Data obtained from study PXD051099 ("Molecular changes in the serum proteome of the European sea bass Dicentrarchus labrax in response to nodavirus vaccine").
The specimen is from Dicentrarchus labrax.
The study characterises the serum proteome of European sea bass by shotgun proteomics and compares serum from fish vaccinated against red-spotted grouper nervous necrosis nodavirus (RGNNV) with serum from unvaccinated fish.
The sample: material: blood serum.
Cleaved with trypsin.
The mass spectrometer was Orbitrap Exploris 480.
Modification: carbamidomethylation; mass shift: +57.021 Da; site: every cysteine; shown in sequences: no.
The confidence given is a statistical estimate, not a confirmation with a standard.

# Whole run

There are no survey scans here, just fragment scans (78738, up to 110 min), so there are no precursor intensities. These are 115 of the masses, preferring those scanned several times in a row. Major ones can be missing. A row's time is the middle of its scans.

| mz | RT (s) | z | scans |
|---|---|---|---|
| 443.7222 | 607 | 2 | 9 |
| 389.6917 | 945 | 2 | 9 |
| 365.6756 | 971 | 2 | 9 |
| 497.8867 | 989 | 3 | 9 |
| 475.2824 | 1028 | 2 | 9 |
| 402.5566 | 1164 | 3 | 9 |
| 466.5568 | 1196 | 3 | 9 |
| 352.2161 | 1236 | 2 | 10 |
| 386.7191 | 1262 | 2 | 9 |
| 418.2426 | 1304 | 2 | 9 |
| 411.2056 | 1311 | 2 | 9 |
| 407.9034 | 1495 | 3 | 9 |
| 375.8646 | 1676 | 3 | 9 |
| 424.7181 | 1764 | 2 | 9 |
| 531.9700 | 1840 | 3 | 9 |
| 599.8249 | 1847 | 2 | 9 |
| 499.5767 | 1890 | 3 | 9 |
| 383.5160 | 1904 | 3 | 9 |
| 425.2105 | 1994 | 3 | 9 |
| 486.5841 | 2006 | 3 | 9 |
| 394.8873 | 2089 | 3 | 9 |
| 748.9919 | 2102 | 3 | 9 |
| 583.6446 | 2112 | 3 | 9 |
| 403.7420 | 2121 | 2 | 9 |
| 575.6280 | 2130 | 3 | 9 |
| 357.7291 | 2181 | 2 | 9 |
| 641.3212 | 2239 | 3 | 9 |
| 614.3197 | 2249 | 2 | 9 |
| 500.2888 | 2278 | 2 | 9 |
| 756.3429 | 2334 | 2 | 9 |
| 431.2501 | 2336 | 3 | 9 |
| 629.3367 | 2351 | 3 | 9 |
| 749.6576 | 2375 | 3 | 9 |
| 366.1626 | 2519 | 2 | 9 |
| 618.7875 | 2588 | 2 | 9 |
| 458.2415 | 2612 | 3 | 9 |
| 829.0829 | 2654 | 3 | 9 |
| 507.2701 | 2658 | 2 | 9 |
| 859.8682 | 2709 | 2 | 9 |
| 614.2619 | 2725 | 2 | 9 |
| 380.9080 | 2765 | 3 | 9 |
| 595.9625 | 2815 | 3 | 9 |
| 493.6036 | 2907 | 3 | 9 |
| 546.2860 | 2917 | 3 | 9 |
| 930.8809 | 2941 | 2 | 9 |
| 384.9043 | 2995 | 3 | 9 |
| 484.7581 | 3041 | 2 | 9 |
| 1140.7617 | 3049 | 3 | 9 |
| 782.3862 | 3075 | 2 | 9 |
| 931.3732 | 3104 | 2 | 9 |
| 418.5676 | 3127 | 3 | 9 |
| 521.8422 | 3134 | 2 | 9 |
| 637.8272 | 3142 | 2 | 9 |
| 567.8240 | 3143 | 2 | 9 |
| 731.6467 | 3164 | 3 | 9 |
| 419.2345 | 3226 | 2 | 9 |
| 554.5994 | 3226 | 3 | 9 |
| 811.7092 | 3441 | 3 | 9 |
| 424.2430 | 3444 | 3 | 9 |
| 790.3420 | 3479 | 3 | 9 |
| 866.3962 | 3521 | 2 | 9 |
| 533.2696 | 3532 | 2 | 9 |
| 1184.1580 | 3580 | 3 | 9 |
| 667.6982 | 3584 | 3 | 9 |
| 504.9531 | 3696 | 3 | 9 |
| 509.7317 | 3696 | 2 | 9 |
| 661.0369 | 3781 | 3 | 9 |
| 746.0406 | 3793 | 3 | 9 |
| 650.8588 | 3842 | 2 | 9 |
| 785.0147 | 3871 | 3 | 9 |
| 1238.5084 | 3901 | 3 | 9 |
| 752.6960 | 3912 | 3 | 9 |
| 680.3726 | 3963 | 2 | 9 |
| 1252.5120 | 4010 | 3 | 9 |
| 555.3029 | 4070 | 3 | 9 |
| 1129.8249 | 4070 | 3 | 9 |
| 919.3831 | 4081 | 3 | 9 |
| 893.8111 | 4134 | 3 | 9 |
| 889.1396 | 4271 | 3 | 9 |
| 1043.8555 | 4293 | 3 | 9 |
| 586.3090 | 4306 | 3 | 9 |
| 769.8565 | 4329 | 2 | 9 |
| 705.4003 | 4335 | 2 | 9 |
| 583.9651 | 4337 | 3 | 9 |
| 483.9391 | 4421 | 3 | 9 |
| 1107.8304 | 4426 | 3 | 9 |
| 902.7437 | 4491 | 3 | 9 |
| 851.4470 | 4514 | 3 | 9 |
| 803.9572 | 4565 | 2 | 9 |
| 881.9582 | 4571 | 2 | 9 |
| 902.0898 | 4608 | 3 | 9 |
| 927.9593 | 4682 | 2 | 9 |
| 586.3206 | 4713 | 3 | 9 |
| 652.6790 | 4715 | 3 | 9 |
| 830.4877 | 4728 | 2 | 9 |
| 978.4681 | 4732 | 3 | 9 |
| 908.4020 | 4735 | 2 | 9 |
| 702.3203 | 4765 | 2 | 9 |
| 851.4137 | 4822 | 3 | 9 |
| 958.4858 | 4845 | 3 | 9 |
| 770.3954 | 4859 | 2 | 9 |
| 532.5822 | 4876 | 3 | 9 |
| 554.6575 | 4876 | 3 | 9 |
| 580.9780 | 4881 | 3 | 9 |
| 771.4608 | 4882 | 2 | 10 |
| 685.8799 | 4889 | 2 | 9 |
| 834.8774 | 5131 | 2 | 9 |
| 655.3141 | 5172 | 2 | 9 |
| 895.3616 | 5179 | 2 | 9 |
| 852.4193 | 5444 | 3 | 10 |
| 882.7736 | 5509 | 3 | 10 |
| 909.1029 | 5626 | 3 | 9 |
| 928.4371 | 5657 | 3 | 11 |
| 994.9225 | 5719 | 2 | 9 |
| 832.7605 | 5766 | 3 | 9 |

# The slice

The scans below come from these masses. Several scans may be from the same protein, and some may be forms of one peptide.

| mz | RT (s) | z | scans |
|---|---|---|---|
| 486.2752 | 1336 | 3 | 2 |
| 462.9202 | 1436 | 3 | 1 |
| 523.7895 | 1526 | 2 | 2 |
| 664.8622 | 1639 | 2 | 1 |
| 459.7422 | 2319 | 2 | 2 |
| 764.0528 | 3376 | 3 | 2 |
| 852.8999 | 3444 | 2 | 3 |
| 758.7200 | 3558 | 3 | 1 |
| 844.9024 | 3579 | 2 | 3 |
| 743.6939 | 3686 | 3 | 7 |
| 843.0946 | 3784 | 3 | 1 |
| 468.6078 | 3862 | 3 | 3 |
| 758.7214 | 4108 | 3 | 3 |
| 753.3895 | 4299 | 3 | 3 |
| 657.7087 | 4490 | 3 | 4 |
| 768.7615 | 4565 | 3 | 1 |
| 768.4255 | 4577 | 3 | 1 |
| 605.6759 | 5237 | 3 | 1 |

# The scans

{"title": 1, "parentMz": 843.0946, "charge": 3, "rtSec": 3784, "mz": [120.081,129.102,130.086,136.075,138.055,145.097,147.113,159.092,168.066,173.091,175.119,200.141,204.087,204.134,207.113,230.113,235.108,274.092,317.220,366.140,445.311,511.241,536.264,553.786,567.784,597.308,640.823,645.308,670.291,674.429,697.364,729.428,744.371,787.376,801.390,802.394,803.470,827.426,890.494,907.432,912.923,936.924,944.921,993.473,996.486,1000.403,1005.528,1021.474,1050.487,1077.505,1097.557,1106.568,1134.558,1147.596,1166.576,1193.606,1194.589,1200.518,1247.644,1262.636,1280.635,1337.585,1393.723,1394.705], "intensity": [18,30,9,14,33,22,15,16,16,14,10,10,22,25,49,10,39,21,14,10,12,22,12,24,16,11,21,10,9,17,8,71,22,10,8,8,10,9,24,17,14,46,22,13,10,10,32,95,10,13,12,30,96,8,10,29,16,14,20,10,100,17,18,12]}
Assignment: SFVSSHVYNIISSTDSETQKLGK, probability 99%
Interpreted peaks:
147.113,y1
204.134,y2
317.220,y3
445.311,y4
674.429,y6
803.470,y7
890.494,y8
1005.528,y9
1106.568,y10
553.786,y10^2
1193.606,y11
597.308,y11^2
1280.635,y12
640.823,y12^2
1393.723,y13
697.364,y13^2
1097.557,y20^2
235.108,b2
645.308,b6
744.371,b7
907.432,b8
1021.474,b9
511.241,b9^2
1134.558,b10
567.784,b10^2
1247.644,b11
129.102,y1-H2O
130.086,y1-NH3
1262.636,y12-H2O
207.113,a2
230.113,TQ internal
120.081,immonium F
136.075,immonium Y

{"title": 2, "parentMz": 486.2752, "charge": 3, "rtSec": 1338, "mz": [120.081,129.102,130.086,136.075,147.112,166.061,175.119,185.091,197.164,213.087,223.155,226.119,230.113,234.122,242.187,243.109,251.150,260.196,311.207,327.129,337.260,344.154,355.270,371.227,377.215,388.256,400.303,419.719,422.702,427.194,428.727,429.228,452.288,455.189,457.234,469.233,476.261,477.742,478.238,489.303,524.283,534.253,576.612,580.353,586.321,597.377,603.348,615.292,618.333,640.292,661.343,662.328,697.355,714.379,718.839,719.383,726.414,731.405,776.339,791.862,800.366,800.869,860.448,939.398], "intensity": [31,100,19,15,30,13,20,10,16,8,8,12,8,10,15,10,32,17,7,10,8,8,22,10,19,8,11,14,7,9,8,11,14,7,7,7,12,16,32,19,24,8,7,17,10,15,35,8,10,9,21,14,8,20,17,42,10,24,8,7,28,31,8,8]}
Assignment: KLLNQEQNTQIK, probability 99%
Interpreted peaks:
147.112,y1
260.196,y2
388.256,y3
489.303,y4
603.348,y5
731.405,y6
860.448,y7
242.187,b2
355.270,b3
597.377,b5
726.414,b6
129.102,y1-H2O
130.086,y1-NH3
371.227,y3-NH3
586.321,y5-NH3
714.379,y6-NH3
337.260,b3-H2O
452.288,b4-NH3
344.154,QNT internal

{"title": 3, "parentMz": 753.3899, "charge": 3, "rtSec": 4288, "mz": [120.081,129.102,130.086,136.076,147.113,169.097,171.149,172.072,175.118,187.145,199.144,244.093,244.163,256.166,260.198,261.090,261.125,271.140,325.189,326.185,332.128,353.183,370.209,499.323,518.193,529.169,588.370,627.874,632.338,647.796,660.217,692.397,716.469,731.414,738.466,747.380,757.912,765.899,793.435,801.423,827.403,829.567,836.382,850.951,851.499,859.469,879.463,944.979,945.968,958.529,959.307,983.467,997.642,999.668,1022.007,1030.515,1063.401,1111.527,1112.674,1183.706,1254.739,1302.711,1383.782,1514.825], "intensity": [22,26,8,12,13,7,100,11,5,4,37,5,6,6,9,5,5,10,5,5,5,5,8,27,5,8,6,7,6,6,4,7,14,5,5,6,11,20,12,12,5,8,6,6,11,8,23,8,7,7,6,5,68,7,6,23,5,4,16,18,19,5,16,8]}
Assignment: VVGNMGDAMEAADPAIKNTLLK, probability 99%
Interpreted peaks:
147.113,y1
260.198,y2
187.145,y3^2
588.370,y5
716.469,y6
997.642,y9
499.323,y9^2
1112.674,y10
1183.706,y11
1254.739,y12
627.874,y12^2
1383.782,y13
692.397,y13^2
1514.825,y14
757.912,y14^2
793.435,y15^2
850.951,y16^2
879.463,y17^2
944.979,y18^2
1030.515,y20^2
199.144,b2
256.166,b3
370.209,b4
129.102,y1-H2O
130.086,y1-NH3
1022.007,y20-NH3^2
353.183,b4-NH3
171.149,a2
747.380,prec-H2O^3
169.097,PA internal
172.072,GN internal
244.093,GDA internal
261.090,ME internal
271.140,VGN internal
332.128,AME internal

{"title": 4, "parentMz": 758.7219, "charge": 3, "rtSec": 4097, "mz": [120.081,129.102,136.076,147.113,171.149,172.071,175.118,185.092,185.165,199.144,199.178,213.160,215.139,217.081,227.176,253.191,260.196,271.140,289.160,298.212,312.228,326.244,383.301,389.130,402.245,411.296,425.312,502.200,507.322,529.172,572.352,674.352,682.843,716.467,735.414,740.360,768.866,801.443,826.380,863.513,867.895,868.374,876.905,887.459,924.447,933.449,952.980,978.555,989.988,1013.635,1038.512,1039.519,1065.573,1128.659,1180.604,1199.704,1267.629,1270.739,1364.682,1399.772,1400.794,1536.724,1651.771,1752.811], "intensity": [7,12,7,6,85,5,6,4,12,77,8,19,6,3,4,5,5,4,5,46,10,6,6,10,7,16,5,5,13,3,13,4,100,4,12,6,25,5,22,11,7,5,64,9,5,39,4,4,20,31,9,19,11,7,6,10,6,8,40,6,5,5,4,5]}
Compared with scan 3, the neutral mass is about 16.00 Da heavier. Recurring here: scan 3's b2, y1, y2 and y6. Moved by the same mass, divided by the ion's charge: that scan's y9 to 1013.635, y9^2 to 507.322, y10 to 1128.659, y11 to 1199.704, y12 to 1270.739.
Assignment: VVGNMGDAMEAADP[Oxidation]AIKNTLLK, probability 99%
Interpreted peaks:
147.113,y1
260.196,y2
716.467,y6
1013.635,y9
507.322,y9^2
1128.659,y10
1199.704,y11
1270.739,y12
1399.772,y13
801.443,y15^2
887.459,y17^2
952.980,y18^2
1038.512,y20^2
199.144,b2
129.102,y1-H2O
171.149,a2
271.140,VGN internal

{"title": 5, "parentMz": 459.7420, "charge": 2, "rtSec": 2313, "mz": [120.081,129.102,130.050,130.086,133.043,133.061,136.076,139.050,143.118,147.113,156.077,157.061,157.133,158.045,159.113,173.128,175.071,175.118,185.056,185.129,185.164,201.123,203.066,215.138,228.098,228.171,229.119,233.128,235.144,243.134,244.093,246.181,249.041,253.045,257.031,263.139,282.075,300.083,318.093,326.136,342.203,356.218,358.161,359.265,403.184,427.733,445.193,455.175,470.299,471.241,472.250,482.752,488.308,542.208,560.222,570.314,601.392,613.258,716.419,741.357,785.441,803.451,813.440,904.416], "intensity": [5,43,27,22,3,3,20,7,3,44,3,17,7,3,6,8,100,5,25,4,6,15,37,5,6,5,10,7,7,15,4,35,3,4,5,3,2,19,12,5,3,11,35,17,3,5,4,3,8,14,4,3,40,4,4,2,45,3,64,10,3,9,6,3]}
Assignment: DSDIEIVK, probability 99%
Interpreted peaks:
147.113,y1
246.181,y2
359.265,y3
488.308,y4
601.392,y5
716.419,y6
803.451,y7
203.066,b2
318.093,b3
560.222,b5
129.102,y1-H2O
130.086,y1-NH3
228.171,y2-H2O
470.299,y4-H2O
785.441,y7-H2O
185.056,b2-H2O
300.083,b3-H2O
542.208,b5-H2O
175.071,a2
201.123,DI-CO internal
215.138,IE-CO internal
229.119,DI internal
243.134,IE internal
342.203,EIV internal
356.218,IEI internal
358.161,DIE internal
445.193,SDIE internal

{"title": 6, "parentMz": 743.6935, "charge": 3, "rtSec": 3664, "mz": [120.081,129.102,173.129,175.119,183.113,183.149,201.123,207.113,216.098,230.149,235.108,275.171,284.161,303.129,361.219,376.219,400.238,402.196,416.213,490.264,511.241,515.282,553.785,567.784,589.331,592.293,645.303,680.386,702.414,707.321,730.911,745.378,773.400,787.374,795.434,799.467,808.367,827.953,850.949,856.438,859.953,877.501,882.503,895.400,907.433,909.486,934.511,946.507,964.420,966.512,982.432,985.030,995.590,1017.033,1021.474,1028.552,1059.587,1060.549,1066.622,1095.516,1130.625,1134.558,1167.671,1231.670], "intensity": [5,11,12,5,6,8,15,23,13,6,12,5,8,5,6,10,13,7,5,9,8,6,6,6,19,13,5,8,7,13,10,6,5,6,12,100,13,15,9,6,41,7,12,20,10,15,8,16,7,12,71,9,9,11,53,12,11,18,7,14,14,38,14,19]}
Compared with scan 1, the neutral mass is about 298.20 Da lighter. The peaks in common include that scan's b2, b6, b8, b9, b9^2, b10 and b10^2. Moved by the same mass: scan 1's y6 to 376.219 (y3 here), y8 to 592.293 (y5 here), y9 to 707.321 (y6 here), y10 to 808.367 (y7 here), y11 to 895.400 (y8 here).
Assignment: SFVSSHVYNIISSTDSETQK, probability 99%
Interpreted peaks:
275.171,y2
376.219,y3
592.293,y5
707.321,y6
808.367,y7
895.400,y8
982.432,y9
1095.516,y10
235.108,b2
645.303,b6
907.433,b8
1021.474,b9
511.241,b9^2
1134.558,b10
567.784,b10^2
129.102,y1-H2O
964.420,y9-H2O
207.113,a2
490.264,VYNI internal
120.081,immonium F

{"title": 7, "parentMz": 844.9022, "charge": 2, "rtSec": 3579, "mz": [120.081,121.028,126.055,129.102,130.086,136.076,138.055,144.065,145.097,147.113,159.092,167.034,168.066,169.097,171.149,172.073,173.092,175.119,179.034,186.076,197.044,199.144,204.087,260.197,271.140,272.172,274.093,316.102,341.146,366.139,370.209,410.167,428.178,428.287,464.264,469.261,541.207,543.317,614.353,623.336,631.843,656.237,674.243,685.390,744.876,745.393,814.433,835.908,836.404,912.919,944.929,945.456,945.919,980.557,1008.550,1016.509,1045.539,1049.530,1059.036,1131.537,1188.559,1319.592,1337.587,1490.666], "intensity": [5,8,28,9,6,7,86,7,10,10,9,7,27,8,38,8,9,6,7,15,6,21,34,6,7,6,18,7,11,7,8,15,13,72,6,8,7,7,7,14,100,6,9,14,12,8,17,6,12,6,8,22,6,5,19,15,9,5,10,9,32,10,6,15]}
Relative to scan 3, this peptide measures about 569.36 Da lighter. Shared peaks include scan 3's b2, b4, y1 and y2. Moved by the same mass: scan 3's y9 to 428.287 (y4 here), y10 to 543.317 (y5 here), y11 to 614.353 (y6 here), y12 to 685.390 (y7 here), y13 to 814.433 (y8 here).
Assignment: VVGNMGDAMEAADPAIK, probability 99%
Interpreted peaks:
147.113,y1
260.197,y2
428.287,y4
543.317,y5
614.353,y6
685.390,y7
814.433,y8
1016.509,y10
1131.537,y11
1188.559,y12
1319.592,y13
1490.666,y15
199.144,b2
370.209,b4
129.102,y1-H2O
130.086,y1-NH3
171.149,a2
271.140,VGN internal

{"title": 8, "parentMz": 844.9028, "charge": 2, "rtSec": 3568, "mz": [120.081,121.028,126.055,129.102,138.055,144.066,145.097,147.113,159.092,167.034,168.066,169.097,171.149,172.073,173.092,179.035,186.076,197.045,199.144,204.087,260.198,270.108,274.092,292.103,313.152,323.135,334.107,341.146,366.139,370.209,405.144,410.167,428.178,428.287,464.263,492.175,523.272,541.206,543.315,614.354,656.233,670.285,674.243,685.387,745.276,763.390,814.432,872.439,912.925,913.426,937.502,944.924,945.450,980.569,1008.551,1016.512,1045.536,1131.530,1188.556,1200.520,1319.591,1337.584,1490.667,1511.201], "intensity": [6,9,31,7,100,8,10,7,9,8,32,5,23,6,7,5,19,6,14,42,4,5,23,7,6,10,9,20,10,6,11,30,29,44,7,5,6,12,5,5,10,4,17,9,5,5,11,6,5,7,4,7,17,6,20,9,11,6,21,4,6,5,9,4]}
The same precursor as scan 7 and at about the same time. The peaks in common include that scan's y6, y7, y8, y10, y11, y12, y13 and y15.
Assignment: VVGNMGDAMEAADPAIK, probability 99%
Interpreted peaks:
147.113,y1
260.198,y2
428.287,y4
543.315,y5
614.354,y6
685.387,y7
814.432,y8
1016.512,y10
1131.530,y11
1188.556,y12
1319.591,y13
1490.667,y15
199.144,b2
370.209,b4
129.102,y1-H2O
171.149,a2

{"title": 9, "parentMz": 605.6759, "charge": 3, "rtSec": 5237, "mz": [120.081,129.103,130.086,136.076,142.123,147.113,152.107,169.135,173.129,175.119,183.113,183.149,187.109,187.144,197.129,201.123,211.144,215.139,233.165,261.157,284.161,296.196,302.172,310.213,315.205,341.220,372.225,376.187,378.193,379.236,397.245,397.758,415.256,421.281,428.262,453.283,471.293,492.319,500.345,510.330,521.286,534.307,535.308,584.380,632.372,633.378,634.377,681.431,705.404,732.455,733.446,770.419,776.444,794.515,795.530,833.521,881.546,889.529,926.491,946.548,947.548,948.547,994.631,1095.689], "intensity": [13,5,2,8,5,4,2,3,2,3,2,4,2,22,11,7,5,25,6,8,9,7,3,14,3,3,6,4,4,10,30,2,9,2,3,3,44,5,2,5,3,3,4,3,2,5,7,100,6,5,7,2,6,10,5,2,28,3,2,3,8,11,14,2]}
Assignment: QPATTLSVQLAAIQAFR, probability 90%
Interpreted peaks:
175.119,y1
521.286,y4
634.377,y5
705.404,y6
776.444,y7
889.529,y8
926.491,b9
120.081,immonium F
Likely also present: LTISIPLPLGGK, charge 2, m/z 604.88; its peaks: y1 147.113, b2 215.139, y3 261.157, b4 415.256, y5 471.293, y6 584.380, y7 681.431, y8 794.515, y9 881.546, y10 994.631

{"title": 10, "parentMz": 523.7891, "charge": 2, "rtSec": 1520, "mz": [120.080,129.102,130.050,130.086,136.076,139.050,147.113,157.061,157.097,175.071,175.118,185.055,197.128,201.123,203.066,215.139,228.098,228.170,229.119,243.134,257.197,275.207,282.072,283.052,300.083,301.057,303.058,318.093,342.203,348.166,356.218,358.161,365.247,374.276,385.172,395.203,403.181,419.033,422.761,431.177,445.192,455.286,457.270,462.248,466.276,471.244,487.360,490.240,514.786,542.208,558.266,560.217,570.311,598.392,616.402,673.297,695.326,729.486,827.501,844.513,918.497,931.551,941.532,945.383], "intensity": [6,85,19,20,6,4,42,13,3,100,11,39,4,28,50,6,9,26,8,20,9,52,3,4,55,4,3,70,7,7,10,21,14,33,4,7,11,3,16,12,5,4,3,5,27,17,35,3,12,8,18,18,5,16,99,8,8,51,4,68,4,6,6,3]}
Relative to scan 5, the neutral mass is about 128.09 Da heavier. Recurring here: scan 5's b2, b3, b5 and y1. Moved by the same mass: that scan's y2 to 374.276 (y3 here), y3 to 487.360 (y4 here), y4 to 616.402 (y5 here), y5 to 729.486 (y6 here), y6 to 844.513 (y7 here).
Assignment: DSDIEIVKK, probability 99%
Interpreted peaks:
147.113,y1
275.207,y2
374.276,y3
487.360,y4
616.402,y5
729.486,y6
365.247,y6^2
844.513,y7
422.761,y7^2
931.551,y8
466.276,y8^2
203.066,b2
318.093,b3
431.177,b4
560.217,b5
673.297,b6
129.102,y1-H2O
130.086,y1-NH3
257.197,y2-H2O
598.392,y5-H2O
457.270,y8-H2O^2
185.055,b2-H2O
300.083,b3-H2O
542.208,b5-H2O
175.071,a2
403.181,a4
514.786,prec-H2O^2
201.123,DI-CO internal
215.139,IE-CO internal
228.170,VK internal
229.119,DI internal
243.134,IE internal
342.203,EIV internal
356.218,IEI internal
358.161,DIE internal
445.192,SDIE internal
455.286,IEIV internal
471.244,DIEI internal

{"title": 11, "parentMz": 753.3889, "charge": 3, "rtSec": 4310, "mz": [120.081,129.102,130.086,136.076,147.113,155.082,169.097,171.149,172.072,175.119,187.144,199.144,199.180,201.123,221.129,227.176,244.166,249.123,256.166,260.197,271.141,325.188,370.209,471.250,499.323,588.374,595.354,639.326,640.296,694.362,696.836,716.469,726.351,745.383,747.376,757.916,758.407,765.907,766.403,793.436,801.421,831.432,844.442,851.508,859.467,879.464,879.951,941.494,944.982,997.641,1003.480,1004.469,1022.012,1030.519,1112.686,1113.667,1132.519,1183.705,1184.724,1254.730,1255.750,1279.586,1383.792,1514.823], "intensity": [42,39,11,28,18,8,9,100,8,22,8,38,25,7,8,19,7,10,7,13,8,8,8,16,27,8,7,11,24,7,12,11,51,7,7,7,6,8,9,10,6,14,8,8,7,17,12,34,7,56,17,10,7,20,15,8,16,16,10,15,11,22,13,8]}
Same precursor as scan 3 and at about the same time. Recurring here: scan 3's y12, y13, y14, y14^2, y15^2, y17^2, y18^2 and y20^2.
Assignment: VVGNMGDAMEAADPAIKNTLLK, probability 99%
Interpreted peaks:
147.113,y1
260.197,y2
187.144,y3^2
588.374,y5
716.469,y6
997.641,y9
499.323,y9^2
1183.705,y11
1254.730,y12
1383.792,y13
1514.823,y14
757.916,y14^2
793.436,y15^2
879.464,y17^2
944.982,y18^2
1030.519,y20^2
199.144,b2
256.166,b3
370.209,b4
129.102,y1-H2O
130.086,y1-NH3
171.149,a2
169.097,PA internal
172.072,GN internal
199.180,LL-CO internal
227.176,LL internal
271.141,VGN internal

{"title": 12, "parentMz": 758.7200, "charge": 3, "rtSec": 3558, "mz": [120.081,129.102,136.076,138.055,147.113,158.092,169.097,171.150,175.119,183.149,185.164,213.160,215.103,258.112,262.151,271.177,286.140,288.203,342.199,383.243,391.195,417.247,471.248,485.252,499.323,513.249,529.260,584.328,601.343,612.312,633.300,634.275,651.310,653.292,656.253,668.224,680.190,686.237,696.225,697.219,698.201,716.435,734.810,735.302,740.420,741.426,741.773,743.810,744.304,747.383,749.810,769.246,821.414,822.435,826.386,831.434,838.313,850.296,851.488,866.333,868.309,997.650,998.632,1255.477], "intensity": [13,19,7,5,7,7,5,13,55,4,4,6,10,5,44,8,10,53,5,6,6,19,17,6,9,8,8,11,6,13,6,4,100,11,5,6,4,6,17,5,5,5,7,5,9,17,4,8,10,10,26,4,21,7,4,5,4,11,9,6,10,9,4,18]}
Assignment: VVGNM[Oxidation]GDAMEAADPAIKNTLLK, probability 30%; or VVGNMGDAM[Oxidation]EAADPAIKNTLLK, probability 25%
Interpreted peaks (best match):
147.113,y1
997.650,y9
499.323,y9^2
129.102,y1-H2O
171.150,a2

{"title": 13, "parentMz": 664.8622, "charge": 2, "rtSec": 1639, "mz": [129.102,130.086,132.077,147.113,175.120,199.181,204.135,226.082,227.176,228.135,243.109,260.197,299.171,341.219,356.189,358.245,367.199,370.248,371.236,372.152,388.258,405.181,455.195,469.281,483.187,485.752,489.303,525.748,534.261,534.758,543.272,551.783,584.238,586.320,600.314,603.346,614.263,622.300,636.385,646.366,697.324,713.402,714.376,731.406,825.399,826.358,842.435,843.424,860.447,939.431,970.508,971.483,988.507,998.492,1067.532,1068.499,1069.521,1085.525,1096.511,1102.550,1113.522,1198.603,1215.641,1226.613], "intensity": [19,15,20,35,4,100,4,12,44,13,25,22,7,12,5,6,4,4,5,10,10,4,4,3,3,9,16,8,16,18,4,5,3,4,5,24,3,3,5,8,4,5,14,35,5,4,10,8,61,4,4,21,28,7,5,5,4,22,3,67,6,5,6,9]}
Against scan 2, this peptide measures about 128.09 Da lighter. The peaks in common include that scan's y1, y2, y3, y4, y5, y6 and y7. Shifted by that mass: scan 2's b3 to 227.176 (b2 here), b5 to 469.281 (b4 here).
Assignment: LLNQEQNTQIK, probability 99%
Interpreted peaks:
147.113,y1
260.197,y2
388.258,y3
489.303,y4
603.346,y5
731.406,y6
860.447,y7
988.507,y8
1102.550,y9
551.783,y9^2
1215.641,y10
227.176,b2
341.219,b3
469.281,b4
1069.521,b9
129.102,y1-H2O
130.086,y1-NH3
370.248,y3-H2O
586.320,y5-NH3
713.402,y6-H2O
714.376,y6-NH3
842.435,y7-H2O
843.424,y7-NH3
971.483,y8-NH3
485.752,y8-H2O^2
1085.525,y9-NH3
1198.603,y10-NH3
199.181,a2
228.135,LN internal
243.109,NQ internal
372.152,NQE internal

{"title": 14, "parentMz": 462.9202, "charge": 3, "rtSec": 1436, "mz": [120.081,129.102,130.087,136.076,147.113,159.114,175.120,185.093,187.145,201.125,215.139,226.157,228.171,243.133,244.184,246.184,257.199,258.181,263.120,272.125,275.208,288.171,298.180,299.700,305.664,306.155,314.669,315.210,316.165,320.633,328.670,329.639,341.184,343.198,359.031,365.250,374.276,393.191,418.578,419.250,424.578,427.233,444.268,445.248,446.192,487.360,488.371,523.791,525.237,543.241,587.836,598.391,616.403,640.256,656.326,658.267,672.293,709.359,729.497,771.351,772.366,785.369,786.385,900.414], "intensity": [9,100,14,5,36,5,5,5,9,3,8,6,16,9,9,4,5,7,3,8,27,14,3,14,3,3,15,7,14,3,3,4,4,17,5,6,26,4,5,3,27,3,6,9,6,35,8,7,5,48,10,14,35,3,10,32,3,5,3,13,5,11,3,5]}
Relative to scan 10, this peptide measures about 340.18 Da heavier. The peaks in common include that scan's y1, y2, y3, y4, y5 and y6^2. Moved by the same mass: that scan's b2 to 543.241 (b5 here), b3 to 658.267 (b6 here), b4 to 771.351 (b7 here).
Assignment: DPKDSDIEIVKK, probability 99%
Interpreted peaks:
147.113,y1
275.208,y2
374.276,y3
487.360,y4
244.184,y4^2
616.403,y5
365.250,y6^2
523.791,y9^2
587.836,y10^2
424.578,y11^3
341.184,b3
543.241,b5
272.125,b5^2
658.267,b6
329.639,b6^2
771.351,b7
129.102,y1-H2O
130.087,y1-NH3
257.199,y2-H2O
258.181,y2-NH3
598.391,y5-H2O
299.700,y5-H2O^2
525.237,b5-H2O
263.120,b5-H2O^2
640.256,b6-H2O
320.633,b6-H2O^2
185.093,a2
215.139,IE-CO internal
226.157,PK internal
228.171,VK internal
243.133,IE internal
446.192,KDSD internal
656.326,PKDSDI internal

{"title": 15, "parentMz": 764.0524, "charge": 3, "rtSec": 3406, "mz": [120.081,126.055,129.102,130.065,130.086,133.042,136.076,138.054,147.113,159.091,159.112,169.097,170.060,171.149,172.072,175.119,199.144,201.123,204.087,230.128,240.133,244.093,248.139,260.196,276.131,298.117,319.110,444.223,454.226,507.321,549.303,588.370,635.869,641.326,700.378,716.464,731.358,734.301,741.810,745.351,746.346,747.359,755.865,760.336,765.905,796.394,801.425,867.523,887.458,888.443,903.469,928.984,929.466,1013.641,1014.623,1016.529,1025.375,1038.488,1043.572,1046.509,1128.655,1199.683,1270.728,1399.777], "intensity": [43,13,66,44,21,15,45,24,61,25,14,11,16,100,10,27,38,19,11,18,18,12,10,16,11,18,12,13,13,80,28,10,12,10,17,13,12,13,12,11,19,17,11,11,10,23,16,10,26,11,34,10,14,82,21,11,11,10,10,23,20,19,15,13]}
Compared with scan 4, this peptide measures about 15.99 Da heavier. Recurring here: scan 4's y9, y9^2, y10, y11, y12, y13, y15^2 and y17^2. Moved by the same mass, divided by the ion's charge: that scan's y20^2 to 1046.509.
Assignment: VVGNM[Oxidation]GDAMEAADP[Oxidation]AIKNTLLK, probability 99%
Interpreted peaks:
147.113,y1
260.196,y2
588.370,y5
716.464,y6
1013.641,y9
507.321,y9^2
1128.655,y10
1199.683,y11
1270.728,y12
635.869,y12^2
1399.777,y13
765.905,y14^2
801.425,y15^2
887.458,y17^2
1046.509,y20^2
199.144,b2
760.336,b8
129.102,y1-H2O
130.086,y1-NH3
171.149,a2
172.072,GN internal
244.093,GDA internal

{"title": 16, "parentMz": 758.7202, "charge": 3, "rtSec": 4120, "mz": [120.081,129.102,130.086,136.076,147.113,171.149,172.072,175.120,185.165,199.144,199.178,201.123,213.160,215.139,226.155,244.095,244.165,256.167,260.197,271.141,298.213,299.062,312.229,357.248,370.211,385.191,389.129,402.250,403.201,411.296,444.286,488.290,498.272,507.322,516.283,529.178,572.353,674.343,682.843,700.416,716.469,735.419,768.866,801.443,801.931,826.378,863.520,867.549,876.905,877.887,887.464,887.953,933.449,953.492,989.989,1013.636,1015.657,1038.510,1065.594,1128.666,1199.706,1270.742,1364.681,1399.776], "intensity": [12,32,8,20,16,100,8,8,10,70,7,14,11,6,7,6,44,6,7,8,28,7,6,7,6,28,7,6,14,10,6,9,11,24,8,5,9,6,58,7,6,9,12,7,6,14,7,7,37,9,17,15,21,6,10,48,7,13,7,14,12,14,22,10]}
Same precursor as scan 4 and at about the same time. Recurring here: scan 4's y9^2, y10, y11, y12, y13, y15^2, y17^2 and y20^2.
Assignment: VVGNMGDAMEAADP[Oxidation]AIKNTLLK, probability 99%
Interpreted peaks:
147.113,y1
260.197,y2
716.469,y6
1013.636,y9
507.322,y9^2
1128.666,y10
1199.706,y11
1270.742,y12
1399.776,y13
801.443,y15^2
887.464,y17^2
1038.510,y20^2
199.144,b2
256.167,b3
370.211,b4
129.102,y1-H2O
130.086,y1-NH3
171.149,a2
244.095,GDA internal
271.141,VGN internal

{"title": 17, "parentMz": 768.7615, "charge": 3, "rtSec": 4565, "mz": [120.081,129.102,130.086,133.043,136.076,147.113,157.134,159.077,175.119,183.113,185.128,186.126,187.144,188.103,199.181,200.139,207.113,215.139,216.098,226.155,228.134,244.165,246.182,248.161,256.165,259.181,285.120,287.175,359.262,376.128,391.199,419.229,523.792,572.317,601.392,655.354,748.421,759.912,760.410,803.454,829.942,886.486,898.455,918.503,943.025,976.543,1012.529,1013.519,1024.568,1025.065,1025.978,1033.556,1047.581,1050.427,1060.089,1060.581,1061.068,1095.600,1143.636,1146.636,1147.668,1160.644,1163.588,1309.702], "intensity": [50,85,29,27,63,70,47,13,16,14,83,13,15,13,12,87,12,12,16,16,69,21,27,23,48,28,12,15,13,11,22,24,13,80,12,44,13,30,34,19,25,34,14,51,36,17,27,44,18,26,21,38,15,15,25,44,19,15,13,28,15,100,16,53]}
Assignment: LAAYLILMRDPKDSDIEIVK with an M+1 precursor, probability 99%
Interpreted peaks:
147.113,y1
246.182,y2
359.262,y3
601.392,y5
803.454,y7
523.792,y9^2
1143.636,y10
572.317,y10^2
829.942,y14^2
886.486,y15^2
943.025,y16^2
1024.568,y17^2
1060.089,y18^2
1095.600,y19^2
185.128,b2
256.165,b3
419.229,b4
1160.644,b10
129.102,y1-H2O
130.086,y1-NH3
157.134,a2
226.155,PK internal
136.076,immonium Y
1025.065,y17^2 M+1

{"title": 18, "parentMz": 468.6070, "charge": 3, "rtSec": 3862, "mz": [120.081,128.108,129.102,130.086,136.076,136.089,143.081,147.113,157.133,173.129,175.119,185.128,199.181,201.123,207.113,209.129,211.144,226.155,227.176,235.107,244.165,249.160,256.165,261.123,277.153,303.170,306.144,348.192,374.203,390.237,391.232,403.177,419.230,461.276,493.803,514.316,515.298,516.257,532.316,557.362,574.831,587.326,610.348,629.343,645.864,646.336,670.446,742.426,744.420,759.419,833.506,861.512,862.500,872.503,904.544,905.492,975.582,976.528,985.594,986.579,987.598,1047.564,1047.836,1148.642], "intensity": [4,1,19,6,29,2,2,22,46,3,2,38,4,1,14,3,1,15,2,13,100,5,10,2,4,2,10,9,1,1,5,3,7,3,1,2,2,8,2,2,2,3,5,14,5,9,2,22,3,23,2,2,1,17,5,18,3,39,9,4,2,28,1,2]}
Assignment: LAAYLILMRDPK, probability 99%
Interpreted peaks:
147.113,y1
244.165,y2
515.298,y4
646.336,y5
759.419,y6
872.503,y7
985.594,y8
1148.642,y9
574.831,y9^2
610.348,y10^2
645.864,y11^2
185.128,b2
256.165,b3
419.230,b4
532.316,b5
129.102,y1-H2O
130.086,y1-NH3
226.155,y2-H2O
514.316,b9-H2O^2
157.133,a2
391.232,a4
143.081,AA internal
199.181,LI-CO internal
207.113,AY-CO internal
227.176,LI internal
235.107,AY internal
249.160,YL-CO internal
277.153,YL internal
306.144,AAY internal
348.192,AYL internal
390.237,YLI internal
403.177,MRD internal
461.276,AYLI internal
516.257,LMRD internal
136.076,immonium Y

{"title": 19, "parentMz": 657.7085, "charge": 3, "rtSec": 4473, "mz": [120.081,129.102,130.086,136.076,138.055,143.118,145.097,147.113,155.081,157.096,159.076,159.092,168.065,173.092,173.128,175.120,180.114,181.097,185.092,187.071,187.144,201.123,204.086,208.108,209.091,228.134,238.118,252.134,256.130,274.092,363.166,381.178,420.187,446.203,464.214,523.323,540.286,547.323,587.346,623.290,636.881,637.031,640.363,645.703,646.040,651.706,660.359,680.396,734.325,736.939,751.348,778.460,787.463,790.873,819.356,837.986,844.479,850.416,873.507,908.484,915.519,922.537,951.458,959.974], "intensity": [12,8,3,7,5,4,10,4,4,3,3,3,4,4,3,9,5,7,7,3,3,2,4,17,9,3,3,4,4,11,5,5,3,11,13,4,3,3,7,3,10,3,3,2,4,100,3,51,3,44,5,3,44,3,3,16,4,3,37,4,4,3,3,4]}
Assignment: QPATTLSVQLAAIQAFRR, probability 99%
Interpreted peaks:
175.120,y1
587.346,y10^2
636.881,y11^2
680.396,y12^2
736.939,y13^2
787.463,y14^2
837.986,y15^2
873.507,y16^2
660.359,y5-NH3
844.479,y7-NH3
915.519,y8-NH3
778.460,y14-H2O^2
208.108,b2-H2O
209.091,b2-NH3
381.178,b4-NH3
908.484,b9-H2O
651.706,prec-H2O^3
145.097,AT-CO internal
155.081,AT-H2O internal
173.092,AT internal
173.128,LS-CO internal
201.123,LS internal
228.134,VQ internal
120.081,immonium F

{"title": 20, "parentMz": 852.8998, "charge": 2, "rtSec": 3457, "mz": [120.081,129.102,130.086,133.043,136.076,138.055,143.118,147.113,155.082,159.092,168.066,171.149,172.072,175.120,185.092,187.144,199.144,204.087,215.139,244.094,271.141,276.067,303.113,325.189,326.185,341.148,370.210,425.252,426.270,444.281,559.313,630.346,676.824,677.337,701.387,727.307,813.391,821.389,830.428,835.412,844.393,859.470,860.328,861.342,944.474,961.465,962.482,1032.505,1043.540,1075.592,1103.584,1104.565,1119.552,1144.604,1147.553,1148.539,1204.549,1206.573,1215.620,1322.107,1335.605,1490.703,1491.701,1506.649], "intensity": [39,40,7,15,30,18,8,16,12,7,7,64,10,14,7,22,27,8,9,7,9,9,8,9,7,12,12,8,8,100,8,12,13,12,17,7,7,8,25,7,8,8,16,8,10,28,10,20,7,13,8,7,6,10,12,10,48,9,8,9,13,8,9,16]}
Relative to scan 8, this peptide measures about 15.99 Da heavier. The peaks in common include scan 8's b2, b4 and y1. Moved by the same mass: scan 8's y4 to 444.281, y5 to 559.313, y6 to 630.346, y7 to 701.387, y8 to 830.428.
Assignment: VVGNMGDAMEAADP[Oxidation]AIK, probability 99%
Interpreted peaks:
147.113,y1
444.281,y4
559.313,y5
630.346,y6
701.387,y7
830.428,y8
961.465,y9
1032.505,y10
1204.549,y12
1335.605,y13
1506.649,y15
199.144,b2
370.210,b4
129.102,y1-H2O
130.086,y1-NH3
426.270,y4-H2O
813.391,y8-NH3
727.307,b8-NH3
171.149,a2
844.393,prec-NH3^2
172.072,GN internal
185.092,P[Oxidation]A internal
244.094,GDA internal
271.141,VGN internal
303.113,GNM internal

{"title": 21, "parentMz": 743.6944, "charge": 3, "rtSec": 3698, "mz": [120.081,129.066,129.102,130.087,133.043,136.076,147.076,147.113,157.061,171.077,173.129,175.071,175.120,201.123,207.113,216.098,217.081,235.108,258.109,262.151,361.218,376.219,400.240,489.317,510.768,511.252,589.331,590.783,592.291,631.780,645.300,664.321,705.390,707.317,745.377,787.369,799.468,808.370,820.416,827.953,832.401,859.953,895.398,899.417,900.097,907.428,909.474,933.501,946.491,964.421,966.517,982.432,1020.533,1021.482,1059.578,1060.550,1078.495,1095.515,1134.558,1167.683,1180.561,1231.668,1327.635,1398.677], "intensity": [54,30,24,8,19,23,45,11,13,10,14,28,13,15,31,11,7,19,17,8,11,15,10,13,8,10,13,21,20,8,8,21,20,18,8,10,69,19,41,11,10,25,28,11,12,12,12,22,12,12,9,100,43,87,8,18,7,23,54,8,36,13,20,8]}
Same precursor as scan 6. The peaks in common include scan 6's b10, y3, y5, y6, y7, y8, y9 and y10.
Assignment: SFVSSHVYNIISSTDSETQK, probability 99%
Interpreted peaks:
147.113,y1
376.219,y3
592.291,y5
707.317,y6
808.370,y7
895.398,y8
982.432,y9
1095.515,y10
235.108,b2
645.300,b6
907.428,b8
1021.482,b9
1134.558,b10
129.102,y1-H2O
130.087,y1-NH3
964.421,y9-H2O
1078.495,y10-NH3
207.113,a2
147.076,SS-CO internal
157.061,SS-H2O internal
173.129,IS-CO internal
175.071,SS internal
201.123,IS internal
217.081,TD internal
120.081,immonium F
136.076,immonium Y

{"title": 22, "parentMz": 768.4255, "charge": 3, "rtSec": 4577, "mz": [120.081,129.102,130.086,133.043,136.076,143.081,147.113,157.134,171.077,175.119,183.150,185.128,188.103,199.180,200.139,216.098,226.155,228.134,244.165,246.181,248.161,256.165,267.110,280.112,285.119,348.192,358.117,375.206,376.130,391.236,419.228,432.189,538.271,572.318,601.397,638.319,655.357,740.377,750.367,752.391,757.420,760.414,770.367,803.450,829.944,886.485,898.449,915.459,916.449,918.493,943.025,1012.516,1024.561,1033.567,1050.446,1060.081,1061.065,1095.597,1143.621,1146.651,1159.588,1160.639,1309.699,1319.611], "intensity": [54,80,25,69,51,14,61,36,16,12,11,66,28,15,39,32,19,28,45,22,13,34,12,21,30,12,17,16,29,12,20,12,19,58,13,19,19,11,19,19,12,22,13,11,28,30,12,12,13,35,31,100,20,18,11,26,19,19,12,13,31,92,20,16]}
Compared with scan 18, this peptide measures about 899.46 Da heavier. The peaks in common include that scan's b2, b3, b4 and y1. Shifted by that mass, divided by the ion's charge: that scan's y2 to 1143.621 (y10 here), y9^2 to 1024.561 (y17^2 here), y10^2 to 1060.081 (y18^2 here), y11^2 to 1095.597 (y19^2 here).
Assignment: LAAYLILMRDPKDSDIEIVK, probability 99%
Interpreted peaks:
147.113,y1
246.181,y2
601.397,y5
803.450,y7
1143.621,y10
572.318,y10^2
829.944,y14^2
886.485,y15^2
943.025,y16^2
1024.561,y17^2
1060.081,y18^2
1095.597,y19^2
185.128,b2
256.165,b3
419.228,b4
1160.639,b10
129.102,y1-H2O
130.086,y1-NH3
157.134,a2
391.236,a4
348.192,AYL internal
136.076,immonium Y
Likely also present: NTCFPYTIYMPK, charge 2, m/z 767.86; its peaks: b2 216.098, y2 244.165, y3 375.206, b3 376.130, y4 538.271, y7 915.459, y8 1012.516, y9 1159.588, y10 1319.611

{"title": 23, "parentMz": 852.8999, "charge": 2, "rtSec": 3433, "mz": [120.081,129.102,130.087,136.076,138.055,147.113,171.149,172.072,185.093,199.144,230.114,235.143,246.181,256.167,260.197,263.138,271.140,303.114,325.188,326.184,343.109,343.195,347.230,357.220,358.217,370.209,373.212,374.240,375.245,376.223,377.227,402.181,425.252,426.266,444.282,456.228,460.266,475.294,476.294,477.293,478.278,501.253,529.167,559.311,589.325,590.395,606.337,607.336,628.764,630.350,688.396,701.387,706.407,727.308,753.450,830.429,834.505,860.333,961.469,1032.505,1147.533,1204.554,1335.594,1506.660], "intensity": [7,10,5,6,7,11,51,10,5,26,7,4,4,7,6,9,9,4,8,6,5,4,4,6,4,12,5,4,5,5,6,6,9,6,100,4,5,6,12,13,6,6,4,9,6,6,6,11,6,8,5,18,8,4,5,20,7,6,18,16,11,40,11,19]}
The same precursor as scan 20 and at about the same time. Shared peaks include scan 20's y6, y7, y8, y9, y10, y12, y13 and y15.
Assignment: VVGNMGDAMEAADP[Oxidation]AIK, probability 99%
Interpreted peaks:
147.113,y1
260.197,y2
444.282,y4
559.311,y5
630.350,y6
701.387,y7
830.429,y8
961.469,y9
1032.505,y10
1147.533,y11
1204.554,y12
1335.594,y13
1506.660,y15
199.144,b2
256.167,b3
370.209,b4
501.253,b5
129.102,y1-H2O
130.087,y1-NH3
727.308,b8-NH3
171.149,a2
172.072,GN internal
185.093,P[Oxidation]A internal
271.140,VGN internal
303.114,GNM internal
402.181,VGNM internal

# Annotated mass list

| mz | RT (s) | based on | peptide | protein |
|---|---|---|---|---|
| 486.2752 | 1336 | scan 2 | KLLNQEQNTQIK | pum2 |
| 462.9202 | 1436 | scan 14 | DPKDSDIEIVKK | pum2 |
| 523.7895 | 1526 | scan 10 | DSDIEIVKK | pum2 |
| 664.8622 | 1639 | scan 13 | LLNQEQNTQIK | pum2 |
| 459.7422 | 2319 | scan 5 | DSDIEIVK | pum2 |
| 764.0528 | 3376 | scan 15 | VVGNM[Oxidation]GDAMEAADP[Oxidation]AIKNTLLK | pum2 |
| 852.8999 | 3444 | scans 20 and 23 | VVGNMGDAMEAADP[Oxidation]AIK | pum2 |
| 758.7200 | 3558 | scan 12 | VVGNM[Oxidation]GDAMEAADPAIKNTLLK (only a guess) | pum2, if the peptide is right |
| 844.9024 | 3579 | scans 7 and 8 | VVGNMGDAMEAADPAIK | pum2 |
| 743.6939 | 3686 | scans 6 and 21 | SFVSSHVYNIISSTDSETQK | pum2 |
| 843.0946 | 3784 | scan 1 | SFVSSHVYNIISSTDSETQKLGK | pum2 |
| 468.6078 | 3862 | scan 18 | LAAYLILMRDPK | pum2 |
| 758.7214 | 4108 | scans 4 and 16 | VVGNMGDAMEAADP[Oxidation]AIKNTLLK | pum2 |
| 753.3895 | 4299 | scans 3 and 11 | VVGNMGDAMEAADPAIKNTLLK | pum2 |
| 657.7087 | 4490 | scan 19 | QPATTLSVQLAAIQAFRR | pum2 |
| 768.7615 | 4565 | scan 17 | LAAYLILMRDPKDSDIEIVK with an M+1 precursor | pum2 |
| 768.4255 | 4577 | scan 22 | LAAYLILMRDPKDSDIEIVK | pum2 |
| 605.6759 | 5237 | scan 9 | QPATTLSVQLAAIQAFR | pum2 |

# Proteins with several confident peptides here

- Scans 1, 2, 3, 4, 5, 6, 7, 8, 9, 10, 11, 13, 14, 15, 16, 17, 18, 19, 20, 21, 22 and 23: 13 peptides of Vitellogenin domain-containing protein (pum2, A0A8C4GTF6). These scans cover residues 462-483, 487-504 and 526-580 of its 3268 residues. Scan 12 may belong here too.